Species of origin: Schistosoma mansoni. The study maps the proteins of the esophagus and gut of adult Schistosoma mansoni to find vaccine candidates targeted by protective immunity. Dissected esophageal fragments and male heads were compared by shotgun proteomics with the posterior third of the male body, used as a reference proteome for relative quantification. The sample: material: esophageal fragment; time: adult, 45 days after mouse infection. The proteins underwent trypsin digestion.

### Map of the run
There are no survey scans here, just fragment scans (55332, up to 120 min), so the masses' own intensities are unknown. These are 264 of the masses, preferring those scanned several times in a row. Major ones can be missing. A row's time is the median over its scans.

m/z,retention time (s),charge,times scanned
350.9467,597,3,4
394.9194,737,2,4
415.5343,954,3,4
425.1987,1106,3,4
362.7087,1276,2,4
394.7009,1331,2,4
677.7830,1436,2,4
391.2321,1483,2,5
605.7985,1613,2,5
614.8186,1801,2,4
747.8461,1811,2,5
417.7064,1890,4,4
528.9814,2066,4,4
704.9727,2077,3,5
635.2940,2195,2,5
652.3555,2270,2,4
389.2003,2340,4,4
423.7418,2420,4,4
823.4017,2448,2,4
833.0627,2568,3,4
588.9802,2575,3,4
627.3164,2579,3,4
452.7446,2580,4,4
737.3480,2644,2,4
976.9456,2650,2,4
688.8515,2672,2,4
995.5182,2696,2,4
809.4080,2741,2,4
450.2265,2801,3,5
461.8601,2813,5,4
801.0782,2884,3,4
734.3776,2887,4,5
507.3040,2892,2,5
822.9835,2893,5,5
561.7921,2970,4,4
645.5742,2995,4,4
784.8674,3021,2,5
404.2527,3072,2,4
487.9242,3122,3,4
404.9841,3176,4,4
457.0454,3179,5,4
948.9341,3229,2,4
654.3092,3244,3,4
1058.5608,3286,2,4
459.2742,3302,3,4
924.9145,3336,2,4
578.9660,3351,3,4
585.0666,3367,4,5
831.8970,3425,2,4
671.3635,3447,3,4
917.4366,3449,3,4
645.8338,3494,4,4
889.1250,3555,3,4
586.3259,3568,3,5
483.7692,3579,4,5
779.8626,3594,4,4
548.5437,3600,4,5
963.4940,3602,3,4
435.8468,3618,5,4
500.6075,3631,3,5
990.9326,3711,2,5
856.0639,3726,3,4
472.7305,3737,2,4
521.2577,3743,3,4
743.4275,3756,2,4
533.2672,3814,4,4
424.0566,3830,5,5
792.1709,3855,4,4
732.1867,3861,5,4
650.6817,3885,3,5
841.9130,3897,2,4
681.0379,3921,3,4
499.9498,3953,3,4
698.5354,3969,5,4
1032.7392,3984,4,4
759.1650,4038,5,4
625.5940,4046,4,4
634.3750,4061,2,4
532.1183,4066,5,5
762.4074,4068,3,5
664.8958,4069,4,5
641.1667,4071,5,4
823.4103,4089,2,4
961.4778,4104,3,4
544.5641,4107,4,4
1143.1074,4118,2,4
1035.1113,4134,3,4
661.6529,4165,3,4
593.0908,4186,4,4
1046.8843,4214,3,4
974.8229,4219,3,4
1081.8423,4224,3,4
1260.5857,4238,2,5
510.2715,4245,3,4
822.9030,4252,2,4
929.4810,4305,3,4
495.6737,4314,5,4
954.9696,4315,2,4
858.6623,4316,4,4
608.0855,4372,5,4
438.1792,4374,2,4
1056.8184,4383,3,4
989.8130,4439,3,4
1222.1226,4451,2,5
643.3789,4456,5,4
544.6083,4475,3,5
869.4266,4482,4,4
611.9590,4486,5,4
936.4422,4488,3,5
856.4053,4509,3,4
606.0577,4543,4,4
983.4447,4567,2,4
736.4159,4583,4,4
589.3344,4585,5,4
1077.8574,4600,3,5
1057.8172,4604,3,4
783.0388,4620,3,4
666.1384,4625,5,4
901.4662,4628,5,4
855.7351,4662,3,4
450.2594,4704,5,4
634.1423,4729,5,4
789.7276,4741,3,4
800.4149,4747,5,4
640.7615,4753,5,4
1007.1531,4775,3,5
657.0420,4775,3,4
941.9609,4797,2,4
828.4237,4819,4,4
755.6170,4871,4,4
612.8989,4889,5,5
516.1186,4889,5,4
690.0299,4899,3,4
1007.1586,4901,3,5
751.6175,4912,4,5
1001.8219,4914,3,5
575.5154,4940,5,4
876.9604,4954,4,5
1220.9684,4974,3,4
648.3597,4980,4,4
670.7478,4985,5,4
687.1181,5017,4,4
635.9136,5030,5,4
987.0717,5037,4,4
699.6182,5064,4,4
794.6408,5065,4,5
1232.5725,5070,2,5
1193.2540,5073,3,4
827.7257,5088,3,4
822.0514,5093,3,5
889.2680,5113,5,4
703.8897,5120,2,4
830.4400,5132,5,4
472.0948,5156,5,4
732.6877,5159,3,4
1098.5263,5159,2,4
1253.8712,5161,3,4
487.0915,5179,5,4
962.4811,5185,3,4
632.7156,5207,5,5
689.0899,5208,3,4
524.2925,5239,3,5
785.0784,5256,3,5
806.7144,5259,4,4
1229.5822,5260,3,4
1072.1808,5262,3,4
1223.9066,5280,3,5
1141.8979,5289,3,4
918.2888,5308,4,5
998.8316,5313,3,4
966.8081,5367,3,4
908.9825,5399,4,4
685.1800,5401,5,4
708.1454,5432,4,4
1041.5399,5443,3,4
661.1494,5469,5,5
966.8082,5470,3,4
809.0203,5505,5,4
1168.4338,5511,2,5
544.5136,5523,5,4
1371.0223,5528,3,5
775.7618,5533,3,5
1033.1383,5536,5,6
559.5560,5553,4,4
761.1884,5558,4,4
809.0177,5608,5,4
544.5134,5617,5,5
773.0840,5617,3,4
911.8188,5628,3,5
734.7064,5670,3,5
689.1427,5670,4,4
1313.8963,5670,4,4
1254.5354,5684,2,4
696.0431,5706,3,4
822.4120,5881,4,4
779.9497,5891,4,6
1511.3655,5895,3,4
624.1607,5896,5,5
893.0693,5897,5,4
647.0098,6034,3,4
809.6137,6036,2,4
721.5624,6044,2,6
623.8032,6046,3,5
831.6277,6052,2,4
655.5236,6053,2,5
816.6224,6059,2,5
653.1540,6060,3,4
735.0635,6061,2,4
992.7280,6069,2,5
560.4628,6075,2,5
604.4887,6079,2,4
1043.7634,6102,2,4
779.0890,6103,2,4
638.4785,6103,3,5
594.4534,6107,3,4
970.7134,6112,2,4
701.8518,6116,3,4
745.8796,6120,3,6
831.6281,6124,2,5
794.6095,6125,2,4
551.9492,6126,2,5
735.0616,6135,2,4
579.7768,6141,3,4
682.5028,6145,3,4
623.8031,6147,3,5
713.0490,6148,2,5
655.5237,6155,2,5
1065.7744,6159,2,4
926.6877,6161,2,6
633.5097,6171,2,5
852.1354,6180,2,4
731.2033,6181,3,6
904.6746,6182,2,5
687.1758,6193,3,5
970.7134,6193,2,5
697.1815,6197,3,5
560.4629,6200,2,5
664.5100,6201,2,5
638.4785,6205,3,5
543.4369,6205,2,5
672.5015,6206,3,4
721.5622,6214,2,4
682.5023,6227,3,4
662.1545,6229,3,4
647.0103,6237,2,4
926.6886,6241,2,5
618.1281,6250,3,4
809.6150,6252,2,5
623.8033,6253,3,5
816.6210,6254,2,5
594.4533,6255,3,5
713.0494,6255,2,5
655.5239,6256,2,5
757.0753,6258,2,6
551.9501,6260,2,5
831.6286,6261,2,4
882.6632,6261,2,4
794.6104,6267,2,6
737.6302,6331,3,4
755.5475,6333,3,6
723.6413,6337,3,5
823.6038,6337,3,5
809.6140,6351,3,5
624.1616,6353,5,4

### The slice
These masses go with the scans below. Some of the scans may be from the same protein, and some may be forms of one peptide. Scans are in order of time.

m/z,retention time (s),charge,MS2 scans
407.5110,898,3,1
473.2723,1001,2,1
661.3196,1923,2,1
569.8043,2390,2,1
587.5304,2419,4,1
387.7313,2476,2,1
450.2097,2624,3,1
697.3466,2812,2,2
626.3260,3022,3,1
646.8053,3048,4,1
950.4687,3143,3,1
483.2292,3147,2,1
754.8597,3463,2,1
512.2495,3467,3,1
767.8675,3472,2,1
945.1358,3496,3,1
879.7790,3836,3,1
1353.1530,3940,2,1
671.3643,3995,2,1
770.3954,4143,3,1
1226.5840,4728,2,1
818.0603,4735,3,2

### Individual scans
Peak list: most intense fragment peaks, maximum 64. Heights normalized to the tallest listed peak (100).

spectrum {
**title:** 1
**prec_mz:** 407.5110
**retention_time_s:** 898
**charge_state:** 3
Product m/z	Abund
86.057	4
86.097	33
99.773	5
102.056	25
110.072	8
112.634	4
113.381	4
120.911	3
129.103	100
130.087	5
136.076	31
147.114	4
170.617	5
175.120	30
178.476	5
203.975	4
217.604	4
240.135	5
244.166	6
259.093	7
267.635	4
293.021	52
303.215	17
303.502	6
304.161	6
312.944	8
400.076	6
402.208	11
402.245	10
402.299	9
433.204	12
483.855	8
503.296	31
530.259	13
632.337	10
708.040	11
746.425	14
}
Peptide: YSHTDSPEER [highly likely]
Source protein: Aminopeptidase (A0A3Q0KJ48)
Explained peaks:
175.120 y(1)
304.161 y(2)
433.204 y(3)
530.259 y(4)
102.056 immonium E
110.072 immonium H
136.076 immonium Y

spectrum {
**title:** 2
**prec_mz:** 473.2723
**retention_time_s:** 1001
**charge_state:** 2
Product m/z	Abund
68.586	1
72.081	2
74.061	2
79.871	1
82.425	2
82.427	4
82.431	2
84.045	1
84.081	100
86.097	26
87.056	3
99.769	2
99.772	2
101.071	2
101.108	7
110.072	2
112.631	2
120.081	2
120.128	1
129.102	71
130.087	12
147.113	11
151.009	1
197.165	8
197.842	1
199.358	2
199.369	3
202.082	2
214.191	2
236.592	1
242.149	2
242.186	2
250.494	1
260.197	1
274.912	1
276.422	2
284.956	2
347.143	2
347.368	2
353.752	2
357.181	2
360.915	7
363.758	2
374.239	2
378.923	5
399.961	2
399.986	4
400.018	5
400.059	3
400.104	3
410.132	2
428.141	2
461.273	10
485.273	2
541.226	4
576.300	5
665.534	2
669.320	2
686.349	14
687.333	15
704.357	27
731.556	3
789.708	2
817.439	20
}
Peptide: KIQDSNLK [almost certain]
Source protein: Vacuolar ATP synthase subunit e, putative (G4M0F7)
Explained peaks:
147.113 y(1)
260.197 y(2)
374.239 y(3)
461.273 y(4)
576.300 y(5)
704.357 y(6)
817.439 y(7)
242.186 b(2)
485.273 b(4)
686.349 b(6)
129.102 y(1)-H2O
130.087 y(1)-NH3
687.333 y(6)-NH3
669.320 b(6)-NH3
101.108 a(1)
214.191 a(2)
84.045 immonium Q-NH3
84.081 immonium K-NH3
86.097 immonium L/I
87.056 immonium N
101.071 immonium Q

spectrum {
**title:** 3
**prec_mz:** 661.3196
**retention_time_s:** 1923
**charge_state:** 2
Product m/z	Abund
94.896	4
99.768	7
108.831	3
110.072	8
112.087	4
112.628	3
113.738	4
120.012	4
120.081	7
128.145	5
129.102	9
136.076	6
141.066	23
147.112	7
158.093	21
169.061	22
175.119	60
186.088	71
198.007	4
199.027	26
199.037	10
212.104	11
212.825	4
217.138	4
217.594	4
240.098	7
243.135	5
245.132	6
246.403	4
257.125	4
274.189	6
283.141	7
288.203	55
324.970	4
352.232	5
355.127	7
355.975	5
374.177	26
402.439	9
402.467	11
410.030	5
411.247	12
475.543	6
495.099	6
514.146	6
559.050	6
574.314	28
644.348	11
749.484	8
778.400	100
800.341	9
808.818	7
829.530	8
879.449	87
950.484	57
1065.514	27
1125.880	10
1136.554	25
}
Peptide: ANADATGFYHVR [almost certain]
Source protein: Aminopeptidase (A0A3Q0KJ48)
Explained peaks:
175.119 y(1)
274.189 y(2)
411.247 y(3)
574.314 y(4)
778.400 y(6)
879.449 y(7)
950.484 y(8)
1065.514 y(9)
1136.554 y(10)
186.088 b(2)
257.125 b(3)
169.061 b(2)-NH3
240.098 b(3)-NH3
355.127 b(4)-NH3
158.093 a(2)
110.072 immonium H
112.087 immonium R-NH3
120.081 immonium F
136.076 immonium Y

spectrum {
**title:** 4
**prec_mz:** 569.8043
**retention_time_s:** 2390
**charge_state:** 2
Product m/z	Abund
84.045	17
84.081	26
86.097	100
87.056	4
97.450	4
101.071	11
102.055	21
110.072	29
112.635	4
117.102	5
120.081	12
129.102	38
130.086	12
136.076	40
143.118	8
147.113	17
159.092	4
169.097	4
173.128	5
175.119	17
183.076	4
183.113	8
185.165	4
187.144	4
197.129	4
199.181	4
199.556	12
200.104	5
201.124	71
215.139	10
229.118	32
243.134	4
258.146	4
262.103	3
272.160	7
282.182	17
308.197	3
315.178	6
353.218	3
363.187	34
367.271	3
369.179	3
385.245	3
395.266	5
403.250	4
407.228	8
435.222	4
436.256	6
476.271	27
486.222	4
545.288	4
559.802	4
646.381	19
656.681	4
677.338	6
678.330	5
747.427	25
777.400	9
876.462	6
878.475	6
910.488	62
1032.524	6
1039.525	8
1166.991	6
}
Peptide: VEYTGIISEK [almost certain]
Source protein: Aminopeptidase (A0A3Q0KJ48)
Explained peaks:
147.113 y(1)
363.187 y(3)
476.271 y(4)
646.381 y(6)
747.427 y(7)
910.488 y(8)
1039.525 y(9)
229.118 b(2)
129.102 y(1)-H2O
130.086 y(1)-NH3
258.146 y(2)-H2O
315.178 y(6)-NH3++
201.124 a(2)
272.160 int TGI
385.245 int TGII
435.222 int YTGI
84.045 immonium E-H2O
84.081 immonium K-NH3
86.097 immonium L/I
102.055 immonium E
136.076 immonium Y

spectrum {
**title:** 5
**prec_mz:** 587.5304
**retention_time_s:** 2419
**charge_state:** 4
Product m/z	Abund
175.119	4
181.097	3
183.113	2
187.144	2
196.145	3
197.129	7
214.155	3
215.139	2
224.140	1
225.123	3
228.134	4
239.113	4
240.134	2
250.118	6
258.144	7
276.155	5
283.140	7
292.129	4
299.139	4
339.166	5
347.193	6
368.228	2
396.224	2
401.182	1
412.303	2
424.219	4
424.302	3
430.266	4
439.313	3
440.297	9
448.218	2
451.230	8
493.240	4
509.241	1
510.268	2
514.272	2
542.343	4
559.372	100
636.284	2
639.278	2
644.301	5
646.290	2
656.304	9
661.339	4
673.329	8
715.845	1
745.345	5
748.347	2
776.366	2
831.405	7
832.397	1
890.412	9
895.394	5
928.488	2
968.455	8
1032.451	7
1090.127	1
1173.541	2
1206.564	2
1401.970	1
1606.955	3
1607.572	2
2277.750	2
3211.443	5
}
Peptide: GPQLNYYQLTHHM(+15.99)QC(+57.02)LAEK [highly likely]
Source protein: Calcium-transporting ATPase (A0A5K4EN06)
Explained peaks:
276.155 y(2)
347.193 y(3)
895.394 y(7)
1032.451 y(8)
283.140 b(3)
396.224 b(4)
510.268 b(5)
673.329 b(6)
258.144 y(2)-H2O
831.405 y(7)-CH4SO
968.455 y(8)-CH4SO
1206.564 y(10)-CH4SO
493.240 b(5)-NH3
656.304 b(6)-NH3
368.228 a(4)

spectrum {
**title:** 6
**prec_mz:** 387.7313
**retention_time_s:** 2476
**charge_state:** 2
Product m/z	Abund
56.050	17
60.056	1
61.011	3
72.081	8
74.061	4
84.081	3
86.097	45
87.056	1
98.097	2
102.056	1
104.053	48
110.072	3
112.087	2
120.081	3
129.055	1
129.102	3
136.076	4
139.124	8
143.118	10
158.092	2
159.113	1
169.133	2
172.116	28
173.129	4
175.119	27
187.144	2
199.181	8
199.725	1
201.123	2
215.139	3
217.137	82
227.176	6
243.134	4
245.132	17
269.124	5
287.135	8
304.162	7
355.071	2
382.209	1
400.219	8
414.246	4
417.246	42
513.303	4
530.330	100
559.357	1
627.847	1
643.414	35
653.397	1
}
Peptide: IMLGVNK [about even]
Source protein: BC026374 protein (S09 family) (A0A3Q0KKW0), if the peptide is right
Explained peaks:
417.246 y(4)
530.330 y(5)
245.132 b(2)
129.102 y(1)-H2O
400.219 y(4)-NH3
513.303 y(5)-NH3
217.137 a(2)
72.081 immonium V
84.081 immonium K-NH3
86.097 immonium L/I
87.056 immonium N
104.053 immonium M

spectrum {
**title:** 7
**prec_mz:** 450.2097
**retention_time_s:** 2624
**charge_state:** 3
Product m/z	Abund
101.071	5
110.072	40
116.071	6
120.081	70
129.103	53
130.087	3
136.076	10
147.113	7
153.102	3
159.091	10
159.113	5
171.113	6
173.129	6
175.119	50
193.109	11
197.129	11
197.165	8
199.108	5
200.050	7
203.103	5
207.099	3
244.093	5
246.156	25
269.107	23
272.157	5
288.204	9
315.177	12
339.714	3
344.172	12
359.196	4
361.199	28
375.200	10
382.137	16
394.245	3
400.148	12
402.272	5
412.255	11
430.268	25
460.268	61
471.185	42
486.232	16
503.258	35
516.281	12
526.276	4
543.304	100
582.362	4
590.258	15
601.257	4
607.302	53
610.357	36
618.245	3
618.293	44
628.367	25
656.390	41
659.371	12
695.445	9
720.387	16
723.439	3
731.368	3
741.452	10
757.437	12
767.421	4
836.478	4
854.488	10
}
Peptide: HMMAFIDQEAR [almost certain]
Source protein: Vacuolar ATP synthase subunit e, putative (G4M0F7)
Explained peaks:
175.119 y(1)
246.156 y(2)
375.200 y(3)
503.258 y(4)
731.368 y(6)
269.107 b(2)
400.148 b(3)
471.185 b(4)
486.232 y(4)-NH3
601.257 y(5)-NH3
382.137 b(3)-H2O
101.071 immonium Q
110.072 immonium H
120.081 immonium F
Looks chimeric with: KITSPTLM(+15.99)VWR, charge 3, m/z 449.92; its peaks: y(2) 361.199, b(4) 430.268, y(3) 460.268, y(4) 607.302, b(6) 628.367, y(5) 720.387, b(7) 741.452

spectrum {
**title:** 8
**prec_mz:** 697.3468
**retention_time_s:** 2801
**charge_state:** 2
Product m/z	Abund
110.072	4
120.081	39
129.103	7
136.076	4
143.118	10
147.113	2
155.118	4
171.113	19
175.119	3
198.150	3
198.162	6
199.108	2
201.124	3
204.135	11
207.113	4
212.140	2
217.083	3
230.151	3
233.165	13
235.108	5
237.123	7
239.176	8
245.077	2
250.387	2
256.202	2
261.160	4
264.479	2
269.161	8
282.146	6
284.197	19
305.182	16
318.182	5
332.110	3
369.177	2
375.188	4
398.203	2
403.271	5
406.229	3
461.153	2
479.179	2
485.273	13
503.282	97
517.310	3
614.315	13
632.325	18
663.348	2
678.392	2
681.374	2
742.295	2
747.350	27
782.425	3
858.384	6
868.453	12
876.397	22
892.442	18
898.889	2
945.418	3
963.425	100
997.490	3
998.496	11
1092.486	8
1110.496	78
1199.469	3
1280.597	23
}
Peptide: IGIFSEDEPTTGK [almost certain]
Source protein: Calcium-transporting ATPase (A0A5K4EN06)
Explained peaks:
147.113 y(1)
204.135 y(2)
305.182 y(3)
406.229 y(4)
503.282 y(5)
632.325 y(6)
747.350 y(7)
876.397 y(8)
963.425 y(9)
1110.496 y(10)
1280.597 y(12)
171.113 b(2)
284.197 b(3)
129.103 y(1)-H2O
485.273 y(5)-H2O
614.315 y(6)-H2O
858.384 y(8)-H2O
945.418 y(9)-H2O
1092.486 y(10)-H2O
143.118 a(2)
256.202 a(3)
199.108 int PT
207.113 int FS-CO
217.083 int SE
233.165 int IF-CO
235.108 int FS
245.077 int ED
261.160 int IF
318.182 int GIF
332.110 int SED
461.153 int SEDE
479.179 int FSED
120.081 immonium F

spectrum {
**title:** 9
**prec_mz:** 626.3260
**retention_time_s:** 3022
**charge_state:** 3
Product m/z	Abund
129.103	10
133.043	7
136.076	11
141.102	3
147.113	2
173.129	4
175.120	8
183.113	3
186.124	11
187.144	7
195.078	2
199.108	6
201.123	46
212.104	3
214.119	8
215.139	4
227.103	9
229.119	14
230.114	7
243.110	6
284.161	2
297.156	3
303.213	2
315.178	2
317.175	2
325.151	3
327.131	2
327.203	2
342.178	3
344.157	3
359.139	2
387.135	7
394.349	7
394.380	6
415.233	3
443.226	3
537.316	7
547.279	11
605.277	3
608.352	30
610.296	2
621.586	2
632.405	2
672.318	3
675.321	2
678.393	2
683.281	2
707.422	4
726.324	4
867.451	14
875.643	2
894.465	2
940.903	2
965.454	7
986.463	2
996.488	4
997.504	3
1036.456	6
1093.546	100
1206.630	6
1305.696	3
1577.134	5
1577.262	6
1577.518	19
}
Peptide: DLTQNVLPEC(+57.02)VAAYRK [almost certain]
Source protein: Vacuolar ATP synthase subunit e, putative (G4M0F7)
Explained peaks:
147.113 y(1)
303.213 y(2)
537.316 y(4)
608.352 y(5)
707.422 y(6)
867.451 y(7)
996.488 y(8)
1093.546 y(9)
547.279 y(9)++
1206.630 y(10)
1305.696 y(11)
229.119 b(2)
129.103 y(1)-H2O
201.123 a(2)
186.124 int NV-CO
187.144 int LT-CO
199.108 int PE-CO
212.104 int TQ-H2O
214.119 int NV
215.139 int LT
227.103 int PE
230.114 int TQ
243.110 int QN
327.203 int NVL
342.178 int QNV
344.157 int TQN
387.135 int PEC(+57.02)
443.226 int TQNV
133.043 immonium C(cam)
136.076 immonium Y

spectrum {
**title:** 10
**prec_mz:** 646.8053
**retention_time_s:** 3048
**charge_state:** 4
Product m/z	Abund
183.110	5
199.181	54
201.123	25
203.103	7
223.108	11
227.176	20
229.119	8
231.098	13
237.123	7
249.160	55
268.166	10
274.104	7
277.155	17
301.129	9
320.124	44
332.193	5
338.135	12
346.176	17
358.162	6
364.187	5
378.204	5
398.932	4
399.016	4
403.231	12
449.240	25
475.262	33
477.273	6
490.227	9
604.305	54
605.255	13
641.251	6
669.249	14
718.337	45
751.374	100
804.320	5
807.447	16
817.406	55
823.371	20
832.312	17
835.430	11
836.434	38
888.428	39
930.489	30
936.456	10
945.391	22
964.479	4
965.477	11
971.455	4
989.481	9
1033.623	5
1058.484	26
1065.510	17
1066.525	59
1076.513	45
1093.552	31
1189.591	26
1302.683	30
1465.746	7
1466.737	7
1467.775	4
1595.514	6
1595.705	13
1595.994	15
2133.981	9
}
Peptide: SSYISGEEEHYLLSTHFEATGAR [almost certain]
Source protein: Aminopeptidase (A0A3Q0KJ48)
Explained peaks:
475.262 y(5)
604.305 y(6)
751.374 y(7)
888.428 y(8)
989.481 y(9)
1076.513 y(10)
1189.591 y(11)
1302.683 y(12)
1465.746 y(13)
2133.981 y(19)
338.135 b(3)
320.124 b(3)-H2O
274.104 int SGE
346.176 int SYI-H2O
364.187 int SYI
477.273 int YLLS
Looks chimeric with: LITEGFDIAANK, charge 2, m/z 646.35; its peaks: b(2) 227.176, y(3) 332.193, y(4) 403.231, y(8) 835.430, y(9) 964.479

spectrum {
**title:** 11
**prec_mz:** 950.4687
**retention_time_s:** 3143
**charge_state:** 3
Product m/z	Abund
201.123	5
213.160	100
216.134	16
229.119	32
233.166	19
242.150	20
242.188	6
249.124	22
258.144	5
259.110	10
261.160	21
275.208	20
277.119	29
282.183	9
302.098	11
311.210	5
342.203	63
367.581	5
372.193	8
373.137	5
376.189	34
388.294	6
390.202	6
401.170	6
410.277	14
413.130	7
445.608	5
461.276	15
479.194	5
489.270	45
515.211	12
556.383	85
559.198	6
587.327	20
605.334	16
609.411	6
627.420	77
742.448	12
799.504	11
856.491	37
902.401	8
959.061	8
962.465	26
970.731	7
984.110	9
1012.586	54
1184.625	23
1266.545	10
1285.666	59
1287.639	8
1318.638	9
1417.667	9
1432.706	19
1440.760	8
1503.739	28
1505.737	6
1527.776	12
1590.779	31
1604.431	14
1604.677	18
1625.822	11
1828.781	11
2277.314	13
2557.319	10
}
Peptide: IVEFLQEDGEVSAM(+15.99)TGDGVNDAPALKK [almost certain]
Source protein: Calcium-transporting ATPase (A0A5K4EN06)
Explained peaks:
275.208 y(2)
388.294 y(3)
556.383 y(5)
627.420 y(6)
742.448 y(7)
856.491 y(8)
1012.586 y(10)
1184.625 y(12)
1285.666 y(13)
1432.706 y(14)
1503.739 y(15)
1590.779 y(16)
213.160 b(2)
342.203 b(3)
489.270 b(4)
461.276 a(4)
201.123 int VE-CO
229.119 int VE
233.166 int FL-CO
242.150 int LQ
242.188 int LK
249.124 int EF-CO
258.144 int VSA
259.110 int EF-H2O
261.160 int FL
277.119 int EF
282.183 int PAL
302.098 int EDG
372.193 int EFL-H2O
373.137 int QED
376.189 int VEF
390.202 int EFL
401.170 int DGEV
410.277 int PALK

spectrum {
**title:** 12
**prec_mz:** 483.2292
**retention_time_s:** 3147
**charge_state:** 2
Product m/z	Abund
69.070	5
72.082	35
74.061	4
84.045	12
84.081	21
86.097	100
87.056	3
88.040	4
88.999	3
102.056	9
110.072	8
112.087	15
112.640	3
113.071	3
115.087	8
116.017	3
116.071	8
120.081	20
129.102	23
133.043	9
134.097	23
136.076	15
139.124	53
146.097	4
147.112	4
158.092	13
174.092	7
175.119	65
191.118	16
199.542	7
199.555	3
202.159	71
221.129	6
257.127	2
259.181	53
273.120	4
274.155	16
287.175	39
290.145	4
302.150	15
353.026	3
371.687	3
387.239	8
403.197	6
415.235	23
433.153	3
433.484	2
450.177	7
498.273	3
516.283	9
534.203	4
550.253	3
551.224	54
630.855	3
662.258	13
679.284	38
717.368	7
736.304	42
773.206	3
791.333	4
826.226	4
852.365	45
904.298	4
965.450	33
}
Peptide: KQTGTC(+57.02)DR [more likely than not] / KQTGTDC(+57.02)R [less likely]
These differ by one swap of neighbours.
Explained peaks, assuming the first:
175.119 y(1)
290.145 y(2)
450.177 y(3)
551.224 y(4)
415.235 b(4)
516.283 b(5)
791.333 b(7)
158.092 y(1)-NH3
273.120 y(2)-NH3
433.153 y(3)-NH3
534.203 y(4)-NH3
498.273 b(5)-H2O
965.450 precursor
74.061 immonium T
84.045 immonium Q-NH3
84.081 immonium K-NH3
88.040 immonium D
112.087 immonium R-NH3
133.043 immonium C(cam)

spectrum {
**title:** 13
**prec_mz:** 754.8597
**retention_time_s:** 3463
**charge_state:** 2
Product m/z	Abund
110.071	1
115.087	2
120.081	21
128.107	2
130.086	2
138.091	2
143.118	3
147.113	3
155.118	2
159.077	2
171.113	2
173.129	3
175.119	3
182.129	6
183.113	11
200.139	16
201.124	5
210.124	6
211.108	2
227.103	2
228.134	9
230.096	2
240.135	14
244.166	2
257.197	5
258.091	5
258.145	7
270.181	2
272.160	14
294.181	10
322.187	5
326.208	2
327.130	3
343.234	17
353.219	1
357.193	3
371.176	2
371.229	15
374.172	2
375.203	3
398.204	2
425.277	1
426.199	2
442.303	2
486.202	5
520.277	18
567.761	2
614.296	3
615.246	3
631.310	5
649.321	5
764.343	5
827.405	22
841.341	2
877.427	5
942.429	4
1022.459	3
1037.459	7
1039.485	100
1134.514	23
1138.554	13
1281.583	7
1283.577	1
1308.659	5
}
Peptide: QVFPC(+57.02)LDEPEFK [almost certain]
Source protein: Aminopeptidase (A0A3Q0KJ48)
Explained peaks:
147.113 y(1)
294.181 y(2)
520.277 y(4)
649.321 y(5)
764.343 y(6)
877.427 y(7)
1037.459 y(8)
1134.514 y(9)
567.761 y(9)++
1281.583 y(10)
228.134 b(2)
375.203 b(3)
130.086 y(1)-NH3
631.310 y(5)-H2O
210.124 b(2)-H2O
211.108 b(2)-NH3
357.193 b(3)-H2O
200.139 a(2)
371.176 int PC(+57.02)L
374.172 int PEF
486.202 int PC(+57.02)LD
615.246 int PC(+57.02)LDE
120.081 immonium F
Looks chimeric with: VTGLVPDNVYEFR, charge 2, m/z 754.89; its peaks: y(1) 175.119, b(2) 201.124, b(3) 258.145, y(2) 322.187, b(4) 371.229, y(4) 614.296, y(6) 827.405, y(7) 942.429, y(8) 1039.485, y(9) 1138.554, y(11) 1308.659

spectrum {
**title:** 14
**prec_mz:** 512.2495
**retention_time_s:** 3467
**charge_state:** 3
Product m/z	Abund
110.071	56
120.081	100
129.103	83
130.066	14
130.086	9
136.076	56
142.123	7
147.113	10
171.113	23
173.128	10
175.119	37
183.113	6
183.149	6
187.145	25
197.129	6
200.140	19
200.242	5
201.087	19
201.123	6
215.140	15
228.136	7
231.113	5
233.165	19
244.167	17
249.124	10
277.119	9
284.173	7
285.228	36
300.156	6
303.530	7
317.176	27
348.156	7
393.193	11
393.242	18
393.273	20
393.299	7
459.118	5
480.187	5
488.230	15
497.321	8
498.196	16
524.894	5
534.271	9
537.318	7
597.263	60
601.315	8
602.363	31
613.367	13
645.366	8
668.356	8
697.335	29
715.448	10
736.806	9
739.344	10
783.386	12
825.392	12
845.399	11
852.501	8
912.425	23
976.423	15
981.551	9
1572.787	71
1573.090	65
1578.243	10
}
Peptide: HGSTDVIQYLMDR [almost certain]
Source protein: Aminopeptidase (A0A3Q0KJ48)
Explained peaks:
175.119 y(1)
534.271 y(4)
697.335 y(5)
825.392 y(6)
498.196 b(5)
597.263 b(6)
480.187 b(5)-H2O
110.071 immonium H
136.076 immonium Y

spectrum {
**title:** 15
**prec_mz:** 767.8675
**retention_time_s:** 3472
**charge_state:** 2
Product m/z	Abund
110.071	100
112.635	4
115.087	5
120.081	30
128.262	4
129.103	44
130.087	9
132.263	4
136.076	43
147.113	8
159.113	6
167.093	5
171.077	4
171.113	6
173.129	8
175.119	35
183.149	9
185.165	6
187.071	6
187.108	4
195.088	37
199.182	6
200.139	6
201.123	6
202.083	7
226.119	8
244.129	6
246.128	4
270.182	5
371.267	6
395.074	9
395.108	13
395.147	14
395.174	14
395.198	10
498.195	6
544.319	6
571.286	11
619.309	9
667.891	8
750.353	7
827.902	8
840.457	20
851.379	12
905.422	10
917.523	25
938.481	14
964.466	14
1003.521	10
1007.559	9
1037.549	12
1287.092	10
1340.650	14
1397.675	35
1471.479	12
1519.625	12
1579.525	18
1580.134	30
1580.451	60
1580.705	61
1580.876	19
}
Peptide: HGSTDVIQYLMDR [highly likely]
Source protein: Aminopeptidase (A0A3Q0KJ48)
Explained peaks:
175.119 y(1)
938.481 y(7)
1037.549 y(8)
1340.650 y(11)
1397.675 y(12)
195.088 b(2)
498.195 b(5)
167.093 a(2)
110.071 immonium H
136.076 immonium Y

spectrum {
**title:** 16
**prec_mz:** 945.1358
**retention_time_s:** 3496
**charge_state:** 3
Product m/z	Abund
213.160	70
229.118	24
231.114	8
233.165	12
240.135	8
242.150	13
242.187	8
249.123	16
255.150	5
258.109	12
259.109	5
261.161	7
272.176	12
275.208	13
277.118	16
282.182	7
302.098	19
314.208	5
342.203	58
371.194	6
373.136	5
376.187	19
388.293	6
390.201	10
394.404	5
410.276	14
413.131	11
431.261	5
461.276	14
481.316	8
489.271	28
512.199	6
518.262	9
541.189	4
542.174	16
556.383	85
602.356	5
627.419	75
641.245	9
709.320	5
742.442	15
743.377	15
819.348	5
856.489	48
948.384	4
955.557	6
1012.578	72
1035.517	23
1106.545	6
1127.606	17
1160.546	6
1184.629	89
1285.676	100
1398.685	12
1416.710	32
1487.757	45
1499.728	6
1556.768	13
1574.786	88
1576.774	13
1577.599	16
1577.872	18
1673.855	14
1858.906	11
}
Compared with scan 11, the neutral mass is about 16.00 Da lighter. Recurring here: scan 11's y(3), y(5), y(6), y(7), y(8), y(10), y(12) and y(13). Shifted by that mass: that scan's y(14) to 1416.710, y(15) to 1487.757, y(16) to 1574.786.
Peptide: IVEFLQEDGEVSAMTGDGVNDAPALKK [almost certain]
Source protein: Calcium-transporting ATPase (A0A5K4EN06)
Explained peaks:
275.208 y(2)
388.293 y(3)
556.383 y(5)
627.419 y(6)
742.442 y(7)
856.489 y(8)
955.557 y(9)
1012.578 y(10)
1127.606 y(11)
1184.629 y(12)
1285.676 y(13)
1416.710 y(14)
1487.757 y(15)
1574.786 y(16)
1673.855 y(17)
213.160 b(2)
342.203 b(3)
489.271 b(4)
602.356 b(5)
1160.546 b(10)
1556.768 y(16)-H2O
461.276 a(4)
229.118 int VE
233.165 int FL-CO
240.135 int APA
242.150 int LQ
242.187 int LK
249.123 int EF-CO
258.109 int QE
259.109 int EF-H2O
261.161 int FL
277.118 int EF
282.182 int PAL
302.098 int EDG
371.194 int LQE
373.136 int QED
376.187 int VEF
390.201 int EFL
410.276 int PALK
518.262 int EFLQ

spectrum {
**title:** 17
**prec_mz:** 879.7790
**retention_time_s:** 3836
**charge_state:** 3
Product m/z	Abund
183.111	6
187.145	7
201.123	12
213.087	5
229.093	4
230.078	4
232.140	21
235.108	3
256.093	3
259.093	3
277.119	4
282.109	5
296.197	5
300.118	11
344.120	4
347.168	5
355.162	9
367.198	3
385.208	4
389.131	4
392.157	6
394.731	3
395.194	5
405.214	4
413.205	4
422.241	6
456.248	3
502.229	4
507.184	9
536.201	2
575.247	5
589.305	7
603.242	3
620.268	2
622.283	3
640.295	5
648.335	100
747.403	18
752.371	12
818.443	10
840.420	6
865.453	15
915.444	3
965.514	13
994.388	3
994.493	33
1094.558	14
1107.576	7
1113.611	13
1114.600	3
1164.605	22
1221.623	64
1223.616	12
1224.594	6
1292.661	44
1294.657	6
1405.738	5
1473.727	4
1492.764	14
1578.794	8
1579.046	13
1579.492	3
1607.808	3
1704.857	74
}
Peptide: VTIDNNYLPDSLAGGIELYNKDGR [almost certain]
Source protein: Vacuolar ATP synthase subunit e, putative (G4M0F7)
Explained peaks:
232.140 y(2)
347.168 y(3)
589.305 y(5)
752.371 y(6)
865.453 y(7)
994.493 y(8)
1107.576 y(9)
1164.605 y(10)
1221.623 y(11)
1292.661 y(12)
1405.738 y(13)
1492.764 y(14)
1607.808 y(15)
1704.857 y(16)
201.123 b(2)
1473.727 b(14)
183.111 b(2)-H2O
296.197 b(3)-H2O
640.295 b(6)-NH3
915.444 b(8)-H2O
213.087 int PD
229.093 int NN
230.078 int DN
282.109 int PDS-H2O
300.118 int PDS
344.120 int DNN
392.157 int NNY
413.205 int LPDS
507.184 int DNNY
Looks chimeric with: GTDDFEEFAVPEQFK, charge 2, m/z 879.90; its peaks: b(4) 389.131, y(3) 422.241, b(5) 536.201, y(5) 648.335, y(6) 747.403, y(7) 818.443, y(8) 965.514, y(9) 1094.558

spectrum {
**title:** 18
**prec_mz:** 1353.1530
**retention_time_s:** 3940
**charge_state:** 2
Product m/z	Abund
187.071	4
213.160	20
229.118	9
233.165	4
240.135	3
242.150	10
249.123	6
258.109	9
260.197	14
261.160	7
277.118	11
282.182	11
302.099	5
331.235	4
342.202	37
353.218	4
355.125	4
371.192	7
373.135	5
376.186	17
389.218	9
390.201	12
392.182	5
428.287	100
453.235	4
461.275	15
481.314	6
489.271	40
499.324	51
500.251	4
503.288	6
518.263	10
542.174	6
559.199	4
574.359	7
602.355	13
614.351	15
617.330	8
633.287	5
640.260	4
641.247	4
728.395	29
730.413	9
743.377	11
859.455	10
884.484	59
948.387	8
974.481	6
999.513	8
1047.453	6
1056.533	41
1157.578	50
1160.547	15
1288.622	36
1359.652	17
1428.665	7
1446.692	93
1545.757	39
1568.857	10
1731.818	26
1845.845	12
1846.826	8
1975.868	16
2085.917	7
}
Compared with scan 16, the neutral mass is about 128.09 Da lighter. Shared peaks include scan 16's b(2), b(3), b(4), b(5) and b(10). Shifted by that mass: that scan's y(3) to 260.197 (y(2) here), y(5) to 428.287 (y(4) here), y(6) to 499.324 (y(5) here), y(7) to 614.351 (y(6) here), y(8) to 728.395 (y(7) here).
Peptide: IVEFLQEDGEVSAMTGDGVNDAPALK [almost certain]
Source protein: Calcium-transporting ATPase (A0A5K4EN06)
Explained peaks:
260.197 y(2)
331.235 y(3)
428.287 y(4)
499.324 y(5)
614.351 y(6)
728.395 y(7)
884.484 y(9)
999.513 y(10)
1056.533 y(11)
1157.578 y(12)
1288.622 y(13)
1359.652 y(14)
1446.692 y(15)
1545.757 y(16)
1731.818 y(18)
213.160 b(2)
342.202 b(3)
489.271 b(4)
602.355 b(5)
730.413 b(6)
859.455 b(7)
974.481 b(8)
1160.547 b(10)
461.275 a(4)
574.359 a(5)
187.071 int GE
229.118 int VE
233.165 int FL-CO
240.135 int APA
242.150 int LQ
249.123 int EF-CO
258.109 int QE
261.160 int FL
277.118 int EF
282.182 int PAL
302.099 int EDG
353.218 int APAL
355.125 int QED-H2O
371.192 int LQE
373.135 int QED
376.186 int VEF
389.218 int FLQ
390.201 int EFL
518.263 int EFLQ

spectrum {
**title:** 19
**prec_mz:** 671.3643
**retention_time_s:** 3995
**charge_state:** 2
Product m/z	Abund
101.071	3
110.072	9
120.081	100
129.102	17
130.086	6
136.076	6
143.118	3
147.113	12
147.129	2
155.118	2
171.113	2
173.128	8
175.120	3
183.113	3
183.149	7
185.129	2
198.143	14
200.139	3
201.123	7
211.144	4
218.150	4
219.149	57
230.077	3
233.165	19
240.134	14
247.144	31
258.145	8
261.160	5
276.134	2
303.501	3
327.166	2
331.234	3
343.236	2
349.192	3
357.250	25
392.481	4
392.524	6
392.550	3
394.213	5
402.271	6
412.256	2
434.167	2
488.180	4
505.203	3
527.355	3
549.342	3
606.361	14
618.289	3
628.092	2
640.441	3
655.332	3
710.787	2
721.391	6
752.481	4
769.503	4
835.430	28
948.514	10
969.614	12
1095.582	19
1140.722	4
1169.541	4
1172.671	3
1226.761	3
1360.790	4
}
Peptide: FVFINDGFALAK [almost certain]
Source protein: Aminopeptidase (A0A3Q0KJ48)
Explained peaks:
147.113 y(1)
218.150 y(2)
331.234 y(3)
402.271 y(4)
549.342 y(5)
606.361 y(6)
721.391 y(7)
835.430 y(8)
948.514 y(9)
1095.582 y(10)
247.144 b(2)
394.213 b(3)
129.102 y(1)-H2O
130.086 y(1)-NH3
200.139 y(2)-H2O
201.123 y(2)-NH3
219.149 a(2)
185.129 int AL
230.077 int ND
233.165 int FI-CO
261.160 int FI
276.134 int GFA
434.167 int NDGF
120.081 immonium F
Looks chimeric with: LSGLSIQIGLPIK, charge 2, m/z 669.92; its peaks: b(3) 258.145, y(3) 357.250, y(5) 527.355, y(6) 640.441

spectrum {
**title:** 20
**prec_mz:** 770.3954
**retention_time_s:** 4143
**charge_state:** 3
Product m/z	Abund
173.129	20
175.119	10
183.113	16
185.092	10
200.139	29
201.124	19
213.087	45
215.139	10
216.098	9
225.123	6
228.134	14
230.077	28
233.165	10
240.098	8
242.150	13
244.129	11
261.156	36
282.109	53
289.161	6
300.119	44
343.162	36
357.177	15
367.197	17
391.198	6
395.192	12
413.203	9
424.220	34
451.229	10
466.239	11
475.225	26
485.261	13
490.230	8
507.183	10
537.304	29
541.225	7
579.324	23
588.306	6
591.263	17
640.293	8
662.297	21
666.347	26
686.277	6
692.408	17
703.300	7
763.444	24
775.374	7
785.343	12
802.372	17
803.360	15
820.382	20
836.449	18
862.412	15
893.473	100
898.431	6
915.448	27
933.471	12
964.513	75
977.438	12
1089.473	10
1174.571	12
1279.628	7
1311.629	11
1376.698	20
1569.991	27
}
Compared with scan 17, the neutral mass is about 328.15 Da lighter. Shared peaks include that scan's b(2). Shifted by that mass: scan 17's y(5) to 261.156 (y(2) here), y(6) to 424.220 (y(3) here), y(7) to 537.304 (y(4) here), y(8) to 666.347 (y(5) here), y(10) to 836.449 (y(7) here).
Peptide: VTIDNNYLPDSLAGGIELYNK [almost certain]
Source protein: Vacuolar ATP synthase subunit e, putative (G4M0F7)
Explained peaks:
261.156 y(2)
424.220 y(3)
537.304 y(4)
666.347 y(5)
836.449 y(7)
893.473 y(8)
964.513 y(9)
1376.698 y(13)
201.124 b(2)
820.382 b(7)
933.471 b(8)
244.129 y(2)-NH3
183.113 b(2)-H2O
640.293 b(6)-NH3
802.372 b(7)-H2O
803.360 b(7)-NH3
173.129 a(2)
185.092 int PD-CO
213.087 int PD
215.139 int TI
228.134 int GGI
230.077 int DN
242.150 int LAG
282.109 int PDS-H2O
300.119 int PDS
343.162 int IDN
357.177 int GGIE
391.198 int NYL
413.203 int LPDS
507.183 int DNNY

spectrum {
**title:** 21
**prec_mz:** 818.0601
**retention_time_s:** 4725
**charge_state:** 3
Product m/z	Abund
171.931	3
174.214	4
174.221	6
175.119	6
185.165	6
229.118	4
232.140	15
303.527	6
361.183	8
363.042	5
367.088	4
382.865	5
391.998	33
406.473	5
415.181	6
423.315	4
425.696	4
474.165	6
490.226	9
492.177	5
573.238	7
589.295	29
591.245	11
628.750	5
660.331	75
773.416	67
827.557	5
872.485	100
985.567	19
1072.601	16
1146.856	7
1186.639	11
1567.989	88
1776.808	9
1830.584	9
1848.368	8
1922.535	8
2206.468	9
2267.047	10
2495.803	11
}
Peptide: SAADM(+15.99)VLADDNFNSIVLAVEEGR [almost certain]
Source protein: Calcium-transporting ATPase (A0A5K4EN06)
Explained peaks:
175.119 y(1)
232.140 y(2)
361.183 y(3)
490.226 y(4)
589.295 y(5)
660.331 y(6)
773.416 y(7)
872.485 y(8)
985.567 y(9)
1072.601 y(10)
1186.639 y(11)
492.177 b(5)
591.245 b(6)
474.165 b(5)-H2O
573.238 b(6)-H2O
229.118 int VE
415.181 int LADD

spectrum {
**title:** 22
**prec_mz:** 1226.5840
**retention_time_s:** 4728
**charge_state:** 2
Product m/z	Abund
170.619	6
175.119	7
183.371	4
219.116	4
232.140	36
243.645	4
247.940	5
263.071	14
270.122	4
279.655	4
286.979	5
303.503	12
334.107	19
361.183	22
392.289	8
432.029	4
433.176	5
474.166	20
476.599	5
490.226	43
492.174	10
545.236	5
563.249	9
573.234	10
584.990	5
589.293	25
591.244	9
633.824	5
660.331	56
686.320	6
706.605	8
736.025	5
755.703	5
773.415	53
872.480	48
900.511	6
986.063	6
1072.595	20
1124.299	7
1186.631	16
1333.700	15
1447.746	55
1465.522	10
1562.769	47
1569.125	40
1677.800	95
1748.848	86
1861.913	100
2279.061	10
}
Same neutral mass as scan 21, in a different charge state and at about the same time. Shared peaks include that scan's y(3), y(4), y(5), y(6), y(7), y(8), y(10) and y(11).
Peptide: SAADM(+15.99)VLADDNFNSIVLAVEEGR [almost certain]
Source protein: Calcium-transporting ATPase (A0A5K4EN06)
Explained peaks:
175.119 y(1)
232.140 y(2)
361.183 y(3)
490.226 y(4)
589.293 y(5)
660.331 y(6)
773.415 y(7)
872.480 y(8)
1072.595 y(10)
1186.631 y(11)
1333.700 y(12)
1447.746 y(13)
1562.769 y(14)
1677.800 y(15)
1748.848 y(16)
1861.913 y(17)
492.174 b(5)
591.244 b(6)
474.166 b(5)-H2O
573.234 b(6)-H2O
686.320 b(7)-H2O
563.249 a(6)
263.071 int DM(+15.99)
334.107 int ADM(+15.99)
433.176 int ADM(+15.99)V

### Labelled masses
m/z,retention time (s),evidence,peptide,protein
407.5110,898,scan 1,YSHTDSPEER,Aminopeptidase (A0A3Q0KJ48)
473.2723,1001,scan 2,KIQDSNLK,"Vacuolar ATP synthase subunit e, putative (G4M0F7)"
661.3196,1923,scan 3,ANADATGFYHVR,Aminopeptidase (A0A3Q0KJ48)
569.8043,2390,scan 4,VEYTGIISEK,Aminopeptidase (A0A3Q0KJ48)
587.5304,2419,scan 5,GPQLNYYQLTHHM(+15.99)QC(+57.02)LAEK,Calcium-transporting ATPase (A0A5K4EN06)
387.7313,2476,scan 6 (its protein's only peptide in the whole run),IMLGVNK (only a guess),"BC026374 protein (S09 family) (A0A3Q0KKW0), if the peptide is right (rests on one peptide)"
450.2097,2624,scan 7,HMMAFIDQEAR,"Vacuolar ATP synthase subunit e, putative (G4M0F7)"
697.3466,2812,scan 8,IGIFSEDEPTTGK,Calcium-transporting ATPase (A0A5K4EN06)
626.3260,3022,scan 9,DLTQNVLPEC(+57.02)VAAYRK,"Vacuolar ATP synthase subunit e, putative (G4M0F7)"
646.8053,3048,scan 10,SSYISGEEEHYLLSTHFEATGAR,Aminopeptidase (A0A3Q0KJ48)
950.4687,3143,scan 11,IVEFLQEDGEVSAM(+15.99)TGDGVNDAPALKK,Calcium-transporting ATPase (A0A5K4EN06)
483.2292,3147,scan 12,KQTGTC(+57.02)DR (uncertain),-
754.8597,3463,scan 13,QVFPC(+57.02)LDEPEFK,Aminopeptidase (A0A3Q0KJ48)
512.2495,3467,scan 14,HGSTDVIQYLMDR,Aminopeptidase (A0A3Q0KJ48)
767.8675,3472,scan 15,HGSTDVIQYLMDR,Aminopeptidase (A0A3Q0KJ48)
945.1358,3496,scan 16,IVEFLQEDGEVSAMTGDGVNDAPALKK,Calcium-transporting ATPase (A0A5K4EN06)
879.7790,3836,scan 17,VTIDNNYLPDSLAGGIELYNKDGR,"Vacuolar ATP synthase subunit e, putative (G4M0F7)"
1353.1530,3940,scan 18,IVEFLQEDGEVSAMTGDGVNDAPALK,Calcium-transporting ATPase (A0A5K4EN06)
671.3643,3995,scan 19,FVFINDGFALAK,Aminopeptidase (A0A3Q0KJ48)
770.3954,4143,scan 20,VTIDNNYLPDSLAGGIELYNK,"Vacuolar ATP synthase subunit e, putative (G4M0F7)"
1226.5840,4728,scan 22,SAADM(+15.99)VLADDNFNSIVLAVEEGR,Calcium-transporting ATPase (A0A5K4EN06)
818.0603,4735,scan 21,SAADM(+15.99)VLADDNFNSIVLAVEEGR,Calcium-transporting ATPase (A0A5K4EN06)

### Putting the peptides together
- Scans 1, 3, 4, 10, 13, 14, 15 and 19: 7 peptides of Aminopeptidase (A0A3Q0KJ48). These scans cover residues 95-104, 111-145, 538-549, 573-584 and 716-738 of its 892 residues.
- Scans 2, 7, 9, 17 and 20: 5 peptides of Vacuolar ATP synthase subunit e, putative (G4M0F7). These scans cover residues 14-24, 69-76, 142-157 and 165-188 of its 225 residues.
- Scans 5, 8, 11, 16, 18, 21 and 22: 5 peptides of Calcium-transporting ATPase (A0A5K4EN06). These scans cover residues 648-660, 696-722, 738-760 and 871-889 of its 1060 residues.